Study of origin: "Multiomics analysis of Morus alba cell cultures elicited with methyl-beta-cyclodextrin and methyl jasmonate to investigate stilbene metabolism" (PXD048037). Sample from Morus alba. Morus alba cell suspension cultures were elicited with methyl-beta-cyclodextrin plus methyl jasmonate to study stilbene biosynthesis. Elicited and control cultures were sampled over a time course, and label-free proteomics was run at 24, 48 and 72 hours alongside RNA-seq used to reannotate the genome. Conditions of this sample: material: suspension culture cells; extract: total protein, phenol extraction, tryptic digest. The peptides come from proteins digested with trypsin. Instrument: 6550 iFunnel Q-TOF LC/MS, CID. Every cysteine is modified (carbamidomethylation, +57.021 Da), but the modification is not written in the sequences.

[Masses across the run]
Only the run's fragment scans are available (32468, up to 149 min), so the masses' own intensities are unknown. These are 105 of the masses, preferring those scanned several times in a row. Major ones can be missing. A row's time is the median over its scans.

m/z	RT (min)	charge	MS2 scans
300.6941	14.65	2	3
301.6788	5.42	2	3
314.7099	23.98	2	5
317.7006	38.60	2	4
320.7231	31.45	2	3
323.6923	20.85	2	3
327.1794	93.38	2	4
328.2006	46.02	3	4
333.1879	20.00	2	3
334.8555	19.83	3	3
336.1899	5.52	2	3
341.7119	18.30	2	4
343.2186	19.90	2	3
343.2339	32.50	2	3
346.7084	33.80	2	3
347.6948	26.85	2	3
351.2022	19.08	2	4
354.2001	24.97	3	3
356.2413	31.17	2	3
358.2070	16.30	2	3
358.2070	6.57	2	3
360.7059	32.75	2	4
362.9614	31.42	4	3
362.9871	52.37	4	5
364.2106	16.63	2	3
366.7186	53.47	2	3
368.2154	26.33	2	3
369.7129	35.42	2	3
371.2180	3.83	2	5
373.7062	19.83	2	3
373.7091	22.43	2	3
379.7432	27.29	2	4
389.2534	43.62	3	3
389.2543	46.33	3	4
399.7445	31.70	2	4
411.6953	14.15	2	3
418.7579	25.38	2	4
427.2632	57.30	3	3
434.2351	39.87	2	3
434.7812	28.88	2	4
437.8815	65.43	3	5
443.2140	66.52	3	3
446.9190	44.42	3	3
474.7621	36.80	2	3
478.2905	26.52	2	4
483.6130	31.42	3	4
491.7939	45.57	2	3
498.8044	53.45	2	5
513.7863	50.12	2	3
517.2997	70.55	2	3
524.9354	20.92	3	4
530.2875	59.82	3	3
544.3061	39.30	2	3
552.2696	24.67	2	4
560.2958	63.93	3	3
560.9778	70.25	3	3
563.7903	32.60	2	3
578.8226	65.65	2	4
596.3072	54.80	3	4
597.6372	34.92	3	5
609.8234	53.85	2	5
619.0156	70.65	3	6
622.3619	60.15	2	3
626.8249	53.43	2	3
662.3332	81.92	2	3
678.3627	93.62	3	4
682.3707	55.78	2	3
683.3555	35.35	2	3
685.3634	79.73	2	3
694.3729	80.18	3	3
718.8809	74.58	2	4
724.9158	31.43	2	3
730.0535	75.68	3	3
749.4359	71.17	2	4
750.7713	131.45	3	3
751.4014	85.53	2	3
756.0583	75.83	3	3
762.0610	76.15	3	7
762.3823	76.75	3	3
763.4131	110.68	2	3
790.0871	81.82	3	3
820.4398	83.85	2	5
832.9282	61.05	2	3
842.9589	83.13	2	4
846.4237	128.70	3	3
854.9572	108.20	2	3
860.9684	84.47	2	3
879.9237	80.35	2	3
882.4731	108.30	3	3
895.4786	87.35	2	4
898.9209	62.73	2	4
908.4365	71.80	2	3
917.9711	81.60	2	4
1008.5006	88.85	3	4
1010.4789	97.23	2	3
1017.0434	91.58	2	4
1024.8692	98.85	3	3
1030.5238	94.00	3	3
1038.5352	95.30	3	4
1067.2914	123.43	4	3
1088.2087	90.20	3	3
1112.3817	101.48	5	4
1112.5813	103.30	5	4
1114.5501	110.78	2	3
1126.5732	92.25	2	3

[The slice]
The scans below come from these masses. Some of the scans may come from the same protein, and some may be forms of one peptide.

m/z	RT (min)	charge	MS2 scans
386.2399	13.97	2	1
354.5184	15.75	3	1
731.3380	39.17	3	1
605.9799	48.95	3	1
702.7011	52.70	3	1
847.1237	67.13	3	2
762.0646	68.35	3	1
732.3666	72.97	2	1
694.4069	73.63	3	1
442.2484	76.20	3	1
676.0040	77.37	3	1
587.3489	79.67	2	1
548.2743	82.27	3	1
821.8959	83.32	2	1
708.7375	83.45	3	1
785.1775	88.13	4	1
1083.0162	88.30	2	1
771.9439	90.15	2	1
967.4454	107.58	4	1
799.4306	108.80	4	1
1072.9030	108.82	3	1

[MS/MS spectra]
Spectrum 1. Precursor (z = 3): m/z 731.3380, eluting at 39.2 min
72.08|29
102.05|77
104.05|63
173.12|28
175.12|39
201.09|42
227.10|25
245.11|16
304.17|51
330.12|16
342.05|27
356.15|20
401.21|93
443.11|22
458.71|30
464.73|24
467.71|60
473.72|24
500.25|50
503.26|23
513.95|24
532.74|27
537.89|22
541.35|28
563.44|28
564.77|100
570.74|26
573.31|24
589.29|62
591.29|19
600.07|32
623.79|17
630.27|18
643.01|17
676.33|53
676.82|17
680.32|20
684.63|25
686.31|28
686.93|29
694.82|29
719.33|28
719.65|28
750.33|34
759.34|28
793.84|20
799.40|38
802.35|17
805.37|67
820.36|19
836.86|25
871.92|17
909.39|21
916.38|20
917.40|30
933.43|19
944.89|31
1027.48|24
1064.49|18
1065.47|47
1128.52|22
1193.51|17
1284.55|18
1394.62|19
Matched peaks: none made
Peptide: no peptide assigned

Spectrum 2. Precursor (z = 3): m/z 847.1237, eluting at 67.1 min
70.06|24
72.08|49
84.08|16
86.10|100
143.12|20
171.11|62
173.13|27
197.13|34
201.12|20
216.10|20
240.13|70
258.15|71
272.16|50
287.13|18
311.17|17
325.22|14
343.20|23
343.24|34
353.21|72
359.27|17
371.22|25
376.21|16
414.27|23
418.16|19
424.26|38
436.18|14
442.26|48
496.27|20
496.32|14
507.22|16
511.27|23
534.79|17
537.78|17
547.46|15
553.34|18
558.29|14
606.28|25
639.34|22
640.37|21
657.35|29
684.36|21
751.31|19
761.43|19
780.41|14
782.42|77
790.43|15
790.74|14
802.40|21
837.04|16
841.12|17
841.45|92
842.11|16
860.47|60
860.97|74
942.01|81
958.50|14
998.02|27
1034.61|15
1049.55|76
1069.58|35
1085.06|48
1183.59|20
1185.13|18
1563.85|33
Matched peaks: {"70.06": "imm(P)", "72.08": "imm(V)", "84.08": "imm(K-NH3)", "86.10": "imm(L/I)", "143.12": "a2+", "171.11": "b2+", "197.13": "int(VP)", "201.12": "int(SI)", "216.10": "int(SQ)", "240.13": "b3-H2O+", "258.15": "b3+", "353.21": "b4-H2O+", "359.27": "y3+", "414.27": "a5+", "424.26": "b5-H2O+", "436.18": "int(SQYG)", "442.26": "b5+", "496.27": "int(PVIAD)", "496.32": "y4+", "534.79": "y11++", "553.34": "y5+", "639.34": "b7-H2O+", "640.37": "y6+", "657.35": "b7+", "684.36": "y14++", "782.42": "y16++", "802.40": "b8-H2O+", "841.12": "precursor-H2O+++", "841.45": "y8+", "860.47": "y18++", "860.97": "y18++ 13C", "942.01": "y19++", "958.50": "b10-H2O+", "1049.55": "y21++", "1085.06": "y22++", "1183.59": "y12+", "1185.13": "y24++", "1563.85": "y16+"}
Peptide: VASIASQYGVPVIADGGISNSGHIVK (prob. 0.99)

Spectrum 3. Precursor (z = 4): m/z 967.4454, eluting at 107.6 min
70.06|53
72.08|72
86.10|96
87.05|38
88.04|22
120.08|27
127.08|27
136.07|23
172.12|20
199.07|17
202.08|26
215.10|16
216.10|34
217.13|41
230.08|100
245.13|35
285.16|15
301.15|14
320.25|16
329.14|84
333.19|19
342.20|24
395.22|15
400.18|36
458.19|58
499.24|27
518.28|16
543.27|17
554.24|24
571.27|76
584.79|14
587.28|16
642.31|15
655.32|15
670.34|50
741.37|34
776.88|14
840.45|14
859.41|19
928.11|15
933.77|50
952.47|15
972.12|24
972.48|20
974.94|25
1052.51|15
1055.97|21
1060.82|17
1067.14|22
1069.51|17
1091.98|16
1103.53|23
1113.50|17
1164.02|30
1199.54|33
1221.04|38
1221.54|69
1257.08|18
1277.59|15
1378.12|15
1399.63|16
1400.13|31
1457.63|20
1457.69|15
Matched peaks: none made
Peptide: no confident match

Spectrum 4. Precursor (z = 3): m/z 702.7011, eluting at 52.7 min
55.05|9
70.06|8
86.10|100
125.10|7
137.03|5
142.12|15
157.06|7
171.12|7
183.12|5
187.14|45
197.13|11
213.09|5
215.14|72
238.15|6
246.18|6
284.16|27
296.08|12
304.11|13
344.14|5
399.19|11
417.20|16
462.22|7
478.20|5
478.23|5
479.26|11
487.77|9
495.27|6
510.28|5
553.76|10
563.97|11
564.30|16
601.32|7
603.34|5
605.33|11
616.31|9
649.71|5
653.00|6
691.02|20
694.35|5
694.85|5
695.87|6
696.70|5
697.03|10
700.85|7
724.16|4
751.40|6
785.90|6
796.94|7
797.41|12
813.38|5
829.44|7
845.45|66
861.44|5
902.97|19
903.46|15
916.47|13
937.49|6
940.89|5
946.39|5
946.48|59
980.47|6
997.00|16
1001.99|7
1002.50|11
Matched peaks: {"70.06": "imm(P)", "86.10": "imm(L/I)", "187.14": "a2+", "197.13": "y3++", "213.09": "int(DP)", "215.14": "b2+", "246.18": "y2+", "284.16": "b3-H2O+", "399.19": "b4-H2O+", "417.20": "b4+", "479.26": "y8-NH3++", "487.77": "y8++", "605.33": "y5+", "695.87": "y11++", "696.70": "precursor-H2O+++", "697.03": "precursor-NH3+++", "845.45": "y14++", "861.44": "y7+", "902.97": "y15++", "937.49": "y16-H2O++", "946.48": "y16++", "997.00": "y17++"}
Peptide: LTSDPTTRPYLQQPDFVK (prob. 0.99)

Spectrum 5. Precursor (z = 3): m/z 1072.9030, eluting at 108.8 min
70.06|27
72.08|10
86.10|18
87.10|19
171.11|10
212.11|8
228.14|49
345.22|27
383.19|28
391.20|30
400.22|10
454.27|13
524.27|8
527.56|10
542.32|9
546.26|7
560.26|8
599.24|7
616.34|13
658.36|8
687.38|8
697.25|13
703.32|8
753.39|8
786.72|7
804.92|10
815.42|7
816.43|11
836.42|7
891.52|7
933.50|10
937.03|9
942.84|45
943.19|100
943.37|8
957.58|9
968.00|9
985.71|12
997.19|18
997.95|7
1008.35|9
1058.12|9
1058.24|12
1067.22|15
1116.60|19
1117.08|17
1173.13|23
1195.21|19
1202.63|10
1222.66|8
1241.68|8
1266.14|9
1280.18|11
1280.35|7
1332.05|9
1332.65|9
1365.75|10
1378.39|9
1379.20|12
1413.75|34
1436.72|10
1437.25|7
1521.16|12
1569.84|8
Matched peaks: none made
Peptide: none found

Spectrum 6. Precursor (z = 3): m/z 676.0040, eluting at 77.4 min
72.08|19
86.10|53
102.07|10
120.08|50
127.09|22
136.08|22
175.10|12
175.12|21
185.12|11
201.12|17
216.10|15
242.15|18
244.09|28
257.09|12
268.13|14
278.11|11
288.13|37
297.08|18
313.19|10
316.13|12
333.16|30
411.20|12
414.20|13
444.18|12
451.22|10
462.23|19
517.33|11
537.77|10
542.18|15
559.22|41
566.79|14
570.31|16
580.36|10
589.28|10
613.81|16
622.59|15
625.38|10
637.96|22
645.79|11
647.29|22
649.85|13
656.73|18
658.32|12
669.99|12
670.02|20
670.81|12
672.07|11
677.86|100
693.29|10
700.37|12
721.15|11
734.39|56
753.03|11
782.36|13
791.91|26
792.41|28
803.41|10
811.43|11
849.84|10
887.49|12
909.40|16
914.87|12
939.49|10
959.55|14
Matched peaks: {"86.10": "imm(L/I)", "120.08": "imm(F)", "175.12": "y1+", "216.10": "int(GAS)", "242.15": "int(LGA)", "288.13": "a3+", "316.13": "b3+", "333.16": "int(GFQ)", "414.20": "int(QDLG)", "444.18": "b4+", "542.18": "b5-NH3+", "559.22": "b5+", "570.31": "y10++", "677.86": "y13++", "734.39": "y14++", "782.36": "b8-H2O+", "791.91": "y15++", "792.41": "y15++ 13C", "811.43": "y7+", "939.49": "y8+"}
Peptide: (-17.03)-QGFQDLGASSLQSAHDLLR (prob. 0.90)

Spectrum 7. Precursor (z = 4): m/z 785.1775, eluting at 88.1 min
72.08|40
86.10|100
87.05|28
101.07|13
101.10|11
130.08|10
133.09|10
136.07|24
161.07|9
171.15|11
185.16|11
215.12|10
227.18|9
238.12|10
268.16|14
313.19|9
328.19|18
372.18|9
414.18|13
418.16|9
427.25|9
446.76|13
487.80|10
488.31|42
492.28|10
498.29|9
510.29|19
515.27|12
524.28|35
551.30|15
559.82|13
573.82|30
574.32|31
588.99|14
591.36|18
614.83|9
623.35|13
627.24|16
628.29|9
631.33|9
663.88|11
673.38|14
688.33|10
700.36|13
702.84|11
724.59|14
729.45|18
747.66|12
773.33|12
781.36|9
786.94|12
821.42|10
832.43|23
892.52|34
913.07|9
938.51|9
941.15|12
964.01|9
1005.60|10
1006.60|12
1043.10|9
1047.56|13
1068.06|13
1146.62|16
Matched peaks: {"72.08": "imm(V)", "86.10": "imm(L/I)", "136.07": "imm(Y)", "227.18": "int(LI)", "313.19": "int(NVV)", "328.19": "int(VID)", "418.16": "int(DSSQ)", "427.25": "int(VVID)", "446.76": "y7++", "488.31": "y4+", "492.28": "b4+", "524.28": "b10++", "573.82": "b11++", "574.32": "b11++ 13C", "591.36": "b5+", "614.83": "b12-NH3++", "623.35": "b12++", "663.88": "b13-H2O++", "729.45": "y6+", "786.94": "b15++", "892.52": "y7+", "1005.60": "y8+", "1006.60": "y8+ 13C", "1047.56": "b10+", "1146.62": "b11+"}
Peptide: LQHLVGDGINVVVIDSSQGNSIYQIDLIK (prob. 0.90)

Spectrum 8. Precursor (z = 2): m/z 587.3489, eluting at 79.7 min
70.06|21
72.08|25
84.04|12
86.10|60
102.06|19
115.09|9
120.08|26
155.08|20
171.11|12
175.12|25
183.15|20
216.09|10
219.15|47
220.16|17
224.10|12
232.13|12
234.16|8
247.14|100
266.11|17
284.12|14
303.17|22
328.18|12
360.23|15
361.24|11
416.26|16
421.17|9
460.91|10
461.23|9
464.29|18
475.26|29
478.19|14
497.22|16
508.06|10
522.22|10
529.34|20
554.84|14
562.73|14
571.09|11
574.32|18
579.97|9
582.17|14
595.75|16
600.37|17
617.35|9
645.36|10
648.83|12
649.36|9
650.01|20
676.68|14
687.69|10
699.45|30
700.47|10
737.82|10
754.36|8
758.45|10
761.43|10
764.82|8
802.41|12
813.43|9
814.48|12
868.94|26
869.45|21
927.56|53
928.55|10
Matched peaks: {"72.08": "imm(V)", "86.10": "imm(L/I)", "120.08": "imm(F)", "171.11": "int(VA)", "175.12": "y1+", "219.15": "a2+", "247.14": "b2+", "360.23": "b3+", "416.26": "y3+", "464.29": "y8++", "475.26": "b4+", "529.34": "y4+", "574.32": "b5+", "600.37": "y5+", "645.36": "b6+", "699.45": "y6+", "758.45": "b7+", "814.48": "y7+", "927.56": "y8+"}
Peptide: FVLDVALLQR (prob. 0.90)

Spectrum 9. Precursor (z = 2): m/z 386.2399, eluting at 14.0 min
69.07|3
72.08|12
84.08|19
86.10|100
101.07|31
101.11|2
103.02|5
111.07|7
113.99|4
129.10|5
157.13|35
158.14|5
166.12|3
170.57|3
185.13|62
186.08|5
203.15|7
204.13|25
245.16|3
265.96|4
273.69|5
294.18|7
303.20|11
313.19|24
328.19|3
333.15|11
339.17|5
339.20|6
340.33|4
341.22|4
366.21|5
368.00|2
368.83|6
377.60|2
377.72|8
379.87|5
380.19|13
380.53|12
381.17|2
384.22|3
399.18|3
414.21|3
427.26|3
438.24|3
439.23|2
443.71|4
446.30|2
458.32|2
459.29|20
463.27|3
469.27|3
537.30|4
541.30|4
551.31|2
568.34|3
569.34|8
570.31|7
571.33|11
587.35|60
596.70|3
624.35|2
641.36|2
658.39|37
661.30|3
Matched peaks: {"72.08": "imm(V)", "84.08": "imm(K-NH3)", "86.10": "imm(L/I)", "101.07": "imm(Q)", "101.11": "imm(K)", "157.13": "a2+", "185.13": "b2+", "204.13": "y2+", "294.18": "y6++", "303.20": "y3+", "313.19": "b3+", "377.72": "precursor-NH3++", "384.22": "int(QGVV)", "459.29": "y5+", "469.27": "b5+", "551.31": "b6-NH3+", "568.34": "b6+", "570.31": "y6-NH3+", "587.35": "y6+", "641.36": "y7-NH3+", "658.39": "y7+"}
Peptide: IAQGVVGK (prob. 0.98)

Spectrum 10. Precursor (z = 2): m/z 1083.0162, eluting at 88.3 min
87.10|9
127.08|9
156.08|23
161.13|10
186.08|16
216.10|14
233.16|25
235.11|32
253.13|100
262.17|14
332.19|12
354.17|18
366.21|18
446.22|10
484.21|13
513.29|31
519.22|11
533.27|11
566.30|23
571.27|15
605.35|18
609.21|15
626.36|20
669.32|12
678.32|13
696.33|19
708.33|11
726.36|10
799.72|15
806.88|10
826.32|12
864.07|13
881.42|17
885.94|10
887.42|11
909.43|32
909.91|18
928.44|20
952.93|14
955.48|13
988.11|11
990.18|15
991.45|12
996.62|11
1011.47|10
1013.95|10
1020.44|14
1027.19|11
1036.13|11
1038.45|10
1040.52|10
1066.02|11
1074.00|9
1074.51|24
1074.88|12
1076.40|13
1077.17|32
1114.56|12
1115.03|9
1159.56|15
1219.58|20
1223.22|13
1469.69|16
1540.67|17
Matched peaks: {"156.08": "y1+", "233.16": "a2+", "253.13": "y2+", "366.21": "y3+", "513.29": "y4+", "533.27": "b5+", "626.36": "y5+", "678.32": "b6-H2O+", "696.33": "b6+", "726.36": "y12-H2O++", "909.43": "y15++", "928.44": "b8-H2O+", "952.93": "y16++", "955.48": "y8+", "1074.00": "precursor-H2O++", "1074.51": "precursor-NH3++", "1219.58": "y10+", "1469.69": "y12+"}
Peptide: LFSQGYSYTYDDVIFLPH (prob. 0.99)

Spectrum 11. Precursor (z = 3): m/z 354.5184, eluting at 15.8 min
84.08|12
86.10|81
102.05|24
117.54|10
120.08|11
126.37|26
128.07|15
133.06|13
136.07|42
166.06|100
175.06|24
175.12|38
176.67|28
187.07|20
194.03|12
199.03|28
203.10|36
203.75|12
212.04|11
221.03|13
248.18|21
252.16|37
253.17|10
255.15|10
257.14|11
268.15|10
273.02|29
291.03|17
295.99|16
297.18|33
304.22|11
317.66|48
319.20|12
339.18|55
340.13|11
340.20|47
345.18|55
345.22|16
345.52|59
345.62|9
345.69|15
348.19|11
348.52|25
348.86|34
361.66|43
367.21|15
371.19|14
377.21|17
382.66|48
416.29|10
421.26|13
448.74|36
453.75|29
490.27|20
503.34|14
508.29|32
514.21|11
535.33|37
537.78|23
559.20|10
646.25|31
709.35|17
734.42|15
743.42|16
Matched peaks: {"84.08": "imm(K-NH3)", "86.10": "imm(L/I)", "102.05": "imm(E)", "136.07": "imm(Y)", "166.06": "b1+", "175.12": "y1+", "252.16": "y4++", "348.52": "precursor-H2O+++", "367.21": "y6++", "416.29": "y3+", "448.74": "y7++", "503.34": "y4+", "559.20": "b4+", "646.25": "b5+"}
Peptide: (+27.99)-HYTESLKR (prob. 0.85); else something unlisted (prob. 0.15)

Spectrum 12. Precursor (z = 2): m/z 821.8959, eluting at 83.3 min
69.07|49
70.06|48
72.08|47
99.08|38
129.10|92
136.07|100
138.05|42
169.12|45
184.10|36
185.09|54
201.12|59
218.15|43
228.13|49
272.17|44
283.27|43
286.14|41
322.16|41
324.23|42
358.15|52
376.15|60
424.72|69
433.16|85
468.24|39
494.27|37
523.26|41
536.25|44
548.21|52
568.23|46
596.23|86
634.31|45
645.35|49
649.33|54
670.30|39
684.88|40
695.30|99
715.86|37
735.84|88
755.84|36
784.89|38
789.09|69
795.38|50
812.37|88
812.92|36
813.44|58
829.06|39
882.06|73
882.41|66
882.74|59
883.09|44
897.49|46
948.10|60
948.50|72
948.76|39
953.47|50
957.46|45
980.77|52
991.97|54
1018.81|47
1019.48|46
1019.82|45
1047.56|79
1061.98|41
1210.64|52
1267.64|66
Matched peaks: {"70.06": "imm(P)", "72.08": "imm(V)", "136.07": "imm(Y)", "185.09": "a2+", "201.12": "y2-NH3+", "218.15": "y2+", "358.15": "b3-H2O+", "376.15": "b3+", "433.16": "b4+", "536.25": "y5+", "596.23": "b5+", "649.33": "y6+", "695.30": "b6+", "715.86": "y12++", "948.50": "y8+", "1047.56": "y9+", "1210.64": "y10+", "1267.64": "y11+"}
Peptide: DPYGYVWLICSAAK (prob. 0.90)

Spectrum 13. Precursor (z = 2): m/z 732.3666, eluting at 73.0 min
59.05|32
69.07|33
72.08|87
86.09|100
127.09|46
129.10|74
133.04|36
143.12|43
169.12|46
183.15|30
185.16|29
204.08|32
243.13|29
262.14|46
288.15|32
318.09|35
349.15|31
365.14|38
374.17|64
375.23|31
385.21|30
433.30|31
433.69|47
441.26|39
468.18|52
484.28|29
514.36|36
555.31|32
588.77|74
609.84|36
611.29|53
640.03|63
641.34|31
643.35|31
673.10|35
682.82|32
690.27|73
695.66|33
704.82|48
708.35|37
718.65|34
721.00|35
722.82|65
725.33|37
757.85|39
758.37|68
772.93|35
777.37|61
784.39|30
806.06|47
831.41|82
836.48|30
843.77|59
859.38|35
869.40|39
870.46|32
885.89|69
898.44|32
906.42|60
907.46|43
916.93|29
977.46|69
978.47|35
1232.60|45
Matched peaks: {"86.09": "imm(L/I)", "243.13": "b2+", "262.14": "y2+", "374.17": "b3+", "375.23": "y3+", "611.29": "y11++", "777.37": "y7+", "869.40": "b8-H2O+", "906.42": "y8+", "977.46": "y9+"}
Peptide: ELMLAEEAAMLDK (prob. 0.90)

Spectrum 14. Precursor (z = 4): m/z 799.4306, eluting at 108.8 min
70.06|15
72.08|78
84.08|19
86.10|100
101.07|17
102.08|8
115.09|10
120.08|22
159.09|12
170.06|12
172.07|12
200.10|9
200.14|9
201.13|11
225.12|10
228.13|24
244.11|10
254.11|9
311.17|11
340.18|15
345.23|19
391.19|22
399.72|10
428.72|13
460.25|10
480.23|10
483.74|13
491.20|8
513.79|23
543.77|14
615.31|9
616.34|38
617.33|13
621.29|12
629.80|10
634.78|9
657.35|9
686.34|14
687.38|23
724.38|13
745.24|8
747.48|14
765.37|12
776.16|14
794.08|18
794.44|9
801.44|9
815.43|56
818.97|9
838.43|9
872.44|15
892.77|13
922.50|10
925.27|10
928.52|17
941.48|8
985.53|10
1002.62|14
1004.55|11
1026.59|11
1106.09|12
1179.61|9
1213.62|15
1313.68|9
Matched peaks: {"70.06": "imm(P)", "72.08": "imm(V)", "86.10": "imm(L/I)", "101.07": "imm(Q)", "172.07": "int(GN)", "200.10": "int(QA)", "200.14": "a2+", "228.13": "b2+", "345.23": "y3+", "391.19": "b3+", "399.72": "y8-NH3++", "460.25": "y4+", "616.34": "y6+", "687.38": "y7+", "815.43": "y8+", "872.44": "b8+", "928.52": "y9+", "985.53": "b9+", "1213.62": "b12+"}
Peptide: LNYPGLDVIGGNVVTISQAQNLIQAGVDGLR (prob. 0.90)

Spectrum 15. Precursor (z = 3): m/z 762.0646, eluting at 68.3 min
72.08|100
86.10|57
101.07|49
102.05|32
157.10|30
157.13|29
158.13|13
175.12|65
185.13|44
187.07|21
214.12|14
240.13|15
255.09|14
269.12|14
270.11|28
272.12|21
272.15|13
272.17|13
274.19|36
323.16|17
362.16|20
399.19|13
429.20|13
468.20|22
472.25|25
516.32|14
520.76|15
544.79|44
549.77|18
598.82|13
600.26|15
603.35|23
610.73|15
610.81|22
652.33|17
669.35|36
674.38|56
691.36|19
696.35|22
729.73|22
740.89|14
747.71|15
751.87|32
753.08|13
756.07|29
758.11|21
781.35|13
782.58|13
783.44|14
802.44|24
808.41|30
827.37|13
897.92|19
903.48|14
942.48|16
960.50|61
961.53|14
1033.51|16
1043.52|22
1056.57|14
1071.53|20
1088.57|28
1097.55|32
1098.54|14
Matched peaks: {"72.08": "imm(V)", "86.10": "imm(L/I)", "101.07": "imm(Q)", "102.05": "imm(E)", "157.10": "int(GV)", "157.13": "a2+", "175.12": "y1+", "185.13": "b2+", "214.12": "int(NV)", "272.12": "int(AEA)", "274.19": "y2+", "472.25": "y9-NH3++", "516.32": "y4+", "544.79": "y10++", "603.35": "y5+", "652.33": "b7-NH3+", "669.35": "b7+", "674.38": "y6+", "751.87": "y14++", "756.07": "precursor-H2O+++", "802.44": "y7+", "808.41": "y15++", "903.48": "y8+", "942.48": "y9-H2O+", "960.50": "y9+", "1071.53": "y10-NH3+", "1088.57": "y10+", "1097.55": "b11+"}
Peptide: IAEAANVLEEGVQGTQASEIVR (prob. 0.99)

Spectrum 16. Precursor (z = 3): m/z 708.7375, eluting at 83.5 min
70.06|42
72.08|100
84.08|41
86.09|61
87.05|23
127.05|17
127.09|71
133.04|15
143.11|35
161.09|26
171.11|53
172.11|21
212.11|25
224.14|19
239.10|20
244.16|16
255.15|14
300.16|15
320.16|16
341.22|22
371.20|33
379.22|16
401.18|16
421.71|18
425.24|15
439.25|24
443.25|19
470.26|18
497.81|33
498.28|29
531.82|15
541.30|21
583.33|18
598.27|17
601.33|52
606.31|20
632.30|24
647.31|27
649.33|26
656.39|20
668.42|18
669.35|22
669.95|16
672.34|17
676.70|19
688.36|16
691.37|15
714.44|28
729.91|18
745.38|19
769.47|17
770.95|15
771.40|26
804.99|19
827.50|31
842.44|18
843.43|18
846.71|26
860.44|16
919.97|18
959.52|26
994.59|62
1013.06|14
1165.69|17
Matched peaks: {"70.06": "imm(P)", "72.08": "imm(V)", "84.08": "imm(K-NH3)", "86.09": "imm(L/I)", "171.11": "b2+", "244.16": "y2+", "300.16": "b3+", "371.20": "b4+", "470.26": "b5+", "497.81": "y9++", "541.30": "b6+", "656.39": "y6+", "688.36": "b7+", "769.47": "y7+", "771.40": "b8-H2O+", "842.44": "b9-H2O+", "860.44": "b9+", "959.52": "b10+", "994.59": "y9+", "1013.06": "y19++", "1165.69": "y10+"}
Peptide: VAEAVAFTAVK(+43.01)PQLLVEAPK (prob. 0.90)

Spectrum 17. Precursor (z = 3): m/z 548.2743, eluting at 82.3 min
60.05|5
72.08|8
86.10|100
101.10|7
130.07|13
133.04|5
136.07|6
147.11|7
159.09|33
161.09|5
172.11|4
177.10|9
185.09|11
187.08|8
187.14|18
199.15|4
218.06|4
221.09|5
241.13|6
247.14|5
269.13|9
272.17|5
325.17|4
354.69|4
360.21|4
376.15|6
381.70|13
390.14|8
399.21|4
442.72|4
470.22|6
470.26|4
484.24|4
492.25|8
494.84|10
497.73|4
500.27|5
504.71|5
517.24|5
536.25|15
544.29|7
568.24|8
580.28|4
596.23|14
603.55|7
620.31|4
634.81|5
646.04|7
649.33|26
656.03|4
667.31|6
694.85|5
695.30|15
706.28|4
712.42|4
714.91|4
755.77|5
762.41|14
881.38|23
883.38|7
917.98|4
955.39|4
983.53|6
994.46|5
Same neutral mass as scan 12, in a different charge state. Recurring here: that scan's b3+, b5+, b6+, y5+ and y6+.
Matched peaks: {"72.08": "imm(V)", "86.10": "imm(L/I)", "133.04": "imm(C(cam))", "147.11": "y1+", "185.09": "a2+", "325.17": "y6++", "376.15": "b3+", "390.14": "int(CSAA)", "536.25": "y5+", "568.24": "a5+", "596.23": "b5+", "649.33": "y6+", "667.31": "a6+", "695.30": "b6+", "762.41": "y7+", "881.38": "b7+", "994.46": "b8+"}
Peptide: DPYGYVWLICSAAK (prob. 0.90)

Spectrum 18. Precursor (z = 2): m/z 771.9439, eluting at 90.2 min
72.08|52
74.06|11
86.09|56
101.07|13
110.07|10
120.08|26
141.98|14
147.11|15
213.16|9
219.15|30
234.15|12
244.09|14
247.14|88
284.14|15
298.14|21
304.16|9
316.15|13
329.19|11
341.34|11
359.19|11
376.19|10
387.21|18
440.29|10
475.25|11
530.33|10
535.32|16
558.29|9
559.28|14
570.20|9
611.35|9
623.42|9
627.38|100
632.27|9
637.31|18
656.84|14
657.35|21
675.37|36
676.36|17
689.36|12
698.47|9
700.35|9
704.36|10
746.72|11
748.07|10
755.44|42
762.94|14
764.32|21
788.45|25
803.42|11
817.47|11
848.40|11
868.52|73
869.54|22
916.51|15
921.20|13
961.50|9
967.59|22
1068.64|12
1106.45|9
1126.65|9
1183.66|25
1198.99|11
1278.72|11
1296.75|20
Matched peaks: {"72.08": "imm(V)", "74.06": "imm(T)", "86.09": "imm(L/I)", "101.07": "imm(Q)", "120.08": "imm(F)", "213.16": "int(VL)", "219.15": "a2+", "247.14": "b2+", "304.16": "y2+", "316.15": "int(DTV)", "376.19": "int(FID)", "475.25": "b4+", "530.33": "y4+", "558.29": "b5-H2O+", "627.38": "y5+", "657.35": "b6-H2O+", "675.37": "b6+", "755.44": "y6+", "762.94": "precursor-H2O++", "788.45": "b7+", "868.52": "y7+", "916.51": "b8+", "967.59": "y8+", "1068.64": "y9+", "1126.65": "b10+", "1183.66": "y10+", "1278.72": "y11-H2O+", "1296.75": "y11+"}
Peptide: VFIDTVLQPLIER (prob. 0.90)

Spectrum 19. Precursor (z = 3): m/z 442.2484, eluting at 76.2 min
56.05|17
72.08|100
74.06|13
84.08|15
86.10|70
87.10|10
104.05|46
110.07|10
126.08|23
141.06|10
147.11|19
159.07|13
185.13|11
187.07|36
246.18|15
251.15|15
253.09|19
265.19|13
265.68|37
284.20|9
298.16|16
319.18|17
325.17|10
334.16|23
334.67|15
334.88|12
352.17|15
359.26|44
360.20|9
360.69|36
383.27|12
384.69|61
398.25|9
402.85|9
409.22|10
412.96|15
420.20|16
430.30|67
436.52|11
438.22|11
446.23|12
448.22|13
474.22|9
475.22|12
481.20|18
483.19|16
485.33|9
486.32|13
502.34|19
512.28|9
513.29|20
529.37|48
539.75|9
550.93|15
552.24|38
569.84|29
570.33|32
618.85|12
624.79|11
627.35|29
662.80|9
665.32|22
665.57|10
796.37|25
Matched peaks: {"72.08": "imm(V)", "74.06": "y1++", "86.10": "imm(L/I)", "104.05": "imm(M)", "110.07": "imm(H)", "159.07": "a2+", "185.13": "int(AI)", "187.07": "b2+", "246.18": "y2+", "251.15": "int(IH)", "265.19": "y5++", "284.20": "int(VAI)", "359.26": "y3+", "430.30": "y4+", "448.22": "b8++", "513.29": "y9++", "529.37": "y5+", "552.24": "b5+", "569.84": "y10++", "618.85": "y11-NH3++", "627.35": "y11++", "665.32": "b6+", "796.37": "b7+"}
Peptide: ADIHDLMVAIVK (prob. 0.99)

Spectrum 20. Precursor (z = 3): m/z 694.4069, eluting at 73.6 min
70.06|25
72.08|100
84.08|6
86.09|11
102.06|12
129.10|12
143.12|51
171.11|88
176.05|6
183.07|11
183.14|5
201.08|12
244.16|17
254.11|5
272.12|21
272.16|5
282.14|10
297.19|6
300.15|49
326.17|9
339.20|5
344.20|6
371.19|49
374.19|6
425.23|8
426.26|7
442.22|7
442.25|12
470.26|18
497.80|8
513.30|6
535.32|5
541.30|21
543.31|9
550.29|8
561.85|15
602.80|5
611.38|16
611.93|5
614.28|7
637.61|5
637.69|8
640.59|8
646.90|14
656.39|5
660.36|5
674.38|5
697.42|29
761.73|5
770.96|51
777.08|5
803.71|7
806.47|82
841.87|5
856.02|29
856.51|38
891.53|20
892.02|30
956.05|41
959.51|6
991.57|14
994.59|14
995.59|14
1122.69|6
Against scan 16, the neutral mass is about 42.99 Da lighter. The peaks in common include scan 16's b4+, b5+, b6+, b10+, y2+, y6+, y9+ and y9++. Shifted by that mass, divided by the ion's charge: scan 16's y10+ to 1122.69, y19++ to 991.57.
Matched peaks: {"72.08": "imm(V)", "84.08": "imm(K-NH3)", "86.09": "imm(L/I)", "102.06": "imm(E)", "129.10": "y1-H2O+", "143.12": "a2+", "171.11": "b2+", "183.07": "int(AE-H2O)", "201.08": "int(AE)", "244.16": "y2+", "254.11": "int(AEA-H2O)", "272.12": "int(AEA)", "272.16": "y5++", "300.15": "b3+", "339.20": "int(PQL)", "371.19": "b4+", "470.26": "b5+", "497.80": "y9++", "513.30": "a6+", "541.30": "b6+", "543.31": "y5+", "561.85": "y10++", "611.38": "y11++", "646.90": "y12++", "656.39": "y6+", "697.42": "y13++", "770.96": "y14++", "806.47": "y15++", "856.02": "y16++", "856.51": "y16++ 13C", "891.53": "y17++", "892.02": "y17++ 13C", "956.05": "y18++", "959.51": "b10+", "991.57": "y19++", "994.59": "y9+", "995.59": "y9+ 13C", "1122.69": "y10+"}
Peptide: VAEAVAFTAVKPQLLVEAPK (prob. 0.99)

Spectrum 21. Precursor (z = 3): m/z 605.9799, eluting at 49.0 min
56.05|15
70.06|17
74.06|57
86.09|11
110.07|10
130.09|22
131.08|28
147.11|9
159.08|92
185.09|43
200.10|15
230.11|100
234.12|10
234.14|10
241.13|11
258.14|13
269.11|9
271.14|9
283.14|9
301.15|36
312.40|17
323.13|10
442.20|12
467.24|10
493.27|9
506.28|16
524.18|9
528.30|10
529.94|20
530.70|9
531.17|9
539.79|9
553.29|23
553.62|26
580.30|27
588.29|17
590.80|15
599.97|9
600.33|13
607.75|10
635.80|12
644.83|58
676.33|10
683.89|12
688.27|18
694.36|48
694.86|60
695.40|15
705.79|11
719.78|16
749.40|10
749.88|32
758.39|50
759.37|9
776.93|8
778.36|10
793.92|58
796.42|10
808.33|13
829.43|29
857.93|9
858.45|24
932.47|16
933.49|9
Matched peaks: none made
Peptide: none found

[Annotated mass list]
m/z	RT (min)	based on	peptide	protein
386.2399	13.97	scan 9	IAQGVVGK	Inosine-5'-monophosphate dehydrogenase (W9RD41)
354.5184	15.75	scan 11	(+27.99)-HYTESLKR	Heat shock protein STI (W9R4M6)
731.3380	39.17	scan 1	unassigned	-
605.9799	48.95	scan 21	unassigned	-
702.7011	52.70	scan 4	LTSDPTTRPYLQQPDFVK	Heat shock protein STI (W9R4M6)
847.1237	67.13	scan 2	VASIASQYGVPVIADGGISNSGHIVK	Inosine-5'-monophosphate dehydrogenase (W9RD41)
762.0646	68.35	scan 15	IAEAANVLEEGVQGTQASEIVR	Formation of crista junctions protein 1 (W9RBA3)
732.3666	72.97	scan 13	ELMLAEEAAMLDK	Formation of crista junctions protein 1 (W9RBA3)
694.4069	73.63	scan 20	VAEAVAFTAVKPQLLVEAPK	VOC domain-containing protein (W9RDZ4)
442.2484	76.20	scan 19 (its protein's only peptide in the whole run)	ADIHDLMVAIVK	glucan endo-1,3-beta-D-glucosidase (W9RJ06) (rests on one peptide)
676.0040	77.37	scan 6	(-17.03)-QGFQDLGASSLQSAHDLLR	Inosine-5'-monophosphate dehydrogenase (W9RD41)
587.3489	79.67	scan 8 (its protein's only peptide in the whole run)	FVLDVALLQR	Pentatricopeptide repeat-containing protein (W9RFU4) (rests on one peptide)
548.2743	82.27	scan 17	DPYGYVWLICSAAK	VOC domain-containing protein (W9RDZ4)
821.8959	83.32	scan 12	DPYGYVWLICSAAK	VOC domain-containing protein (W9RDZ4)
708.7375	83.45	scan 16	VAEAVAFTAVK(+43.01)PQLLVEAPK	VOC domain-containing protein (W9RDZ4)
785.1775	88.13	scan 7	LQHLVGDGINVVVIDSSQGNSIYQIDLIK	Inosine-5'-monophosphate dehydrogenase (W9RD41)
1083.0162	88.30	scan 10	LFSQGYSYTYDDVIFLPH	Inosine-5'-monophosphate dehydrogenase (W9RD41)
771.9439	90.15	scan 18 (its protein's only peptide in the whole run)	VFIDTVLQPLIER	Dihydroorotase, mitochondrial (W9QNF3) (rests on one peptide)
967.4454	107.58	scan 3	unassigned	-
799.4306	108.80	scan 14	LNYPGLDVIGGNVVTISQAQNLIQAGVDGLR	Inosine-5'-monophosphate dehydrogenase (W9RD41)
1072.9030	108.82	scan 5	unassigned	-

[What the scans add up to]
- Scans 2, 6, 7, 9, 10 and 14: 6 peptides of Inosine-5'-monophosphate dehydrogenase (L484_019247, W9RD41, Morus notabilis). These scans cover residues 16-33, 248-276, 280-310, 338-363, 425-432 and 452-470 of its 500 residues.
- Scans 4 and 11: 2 peptides of Heat shock protein STI (L484_019004, W9R4M6, Morus notabilis). These scans cover residues 142-159 and 407-414 of its 574 residues.
- Scans 12, 16, 17 and 20: 2 peptides of VOC domain-containing protein (L484_015849, W9RDZ4, Morus notabilis). These scans cover residues 14-33 and 144-157 of its 164 residues.
- Scans 13 and 15: 2 peptides of Formation of crista junctions protein 1 (L484_020130, W9RBA3, Morus notabilis). These scans cover residues 374-386 and 659-680 of its 709 residues.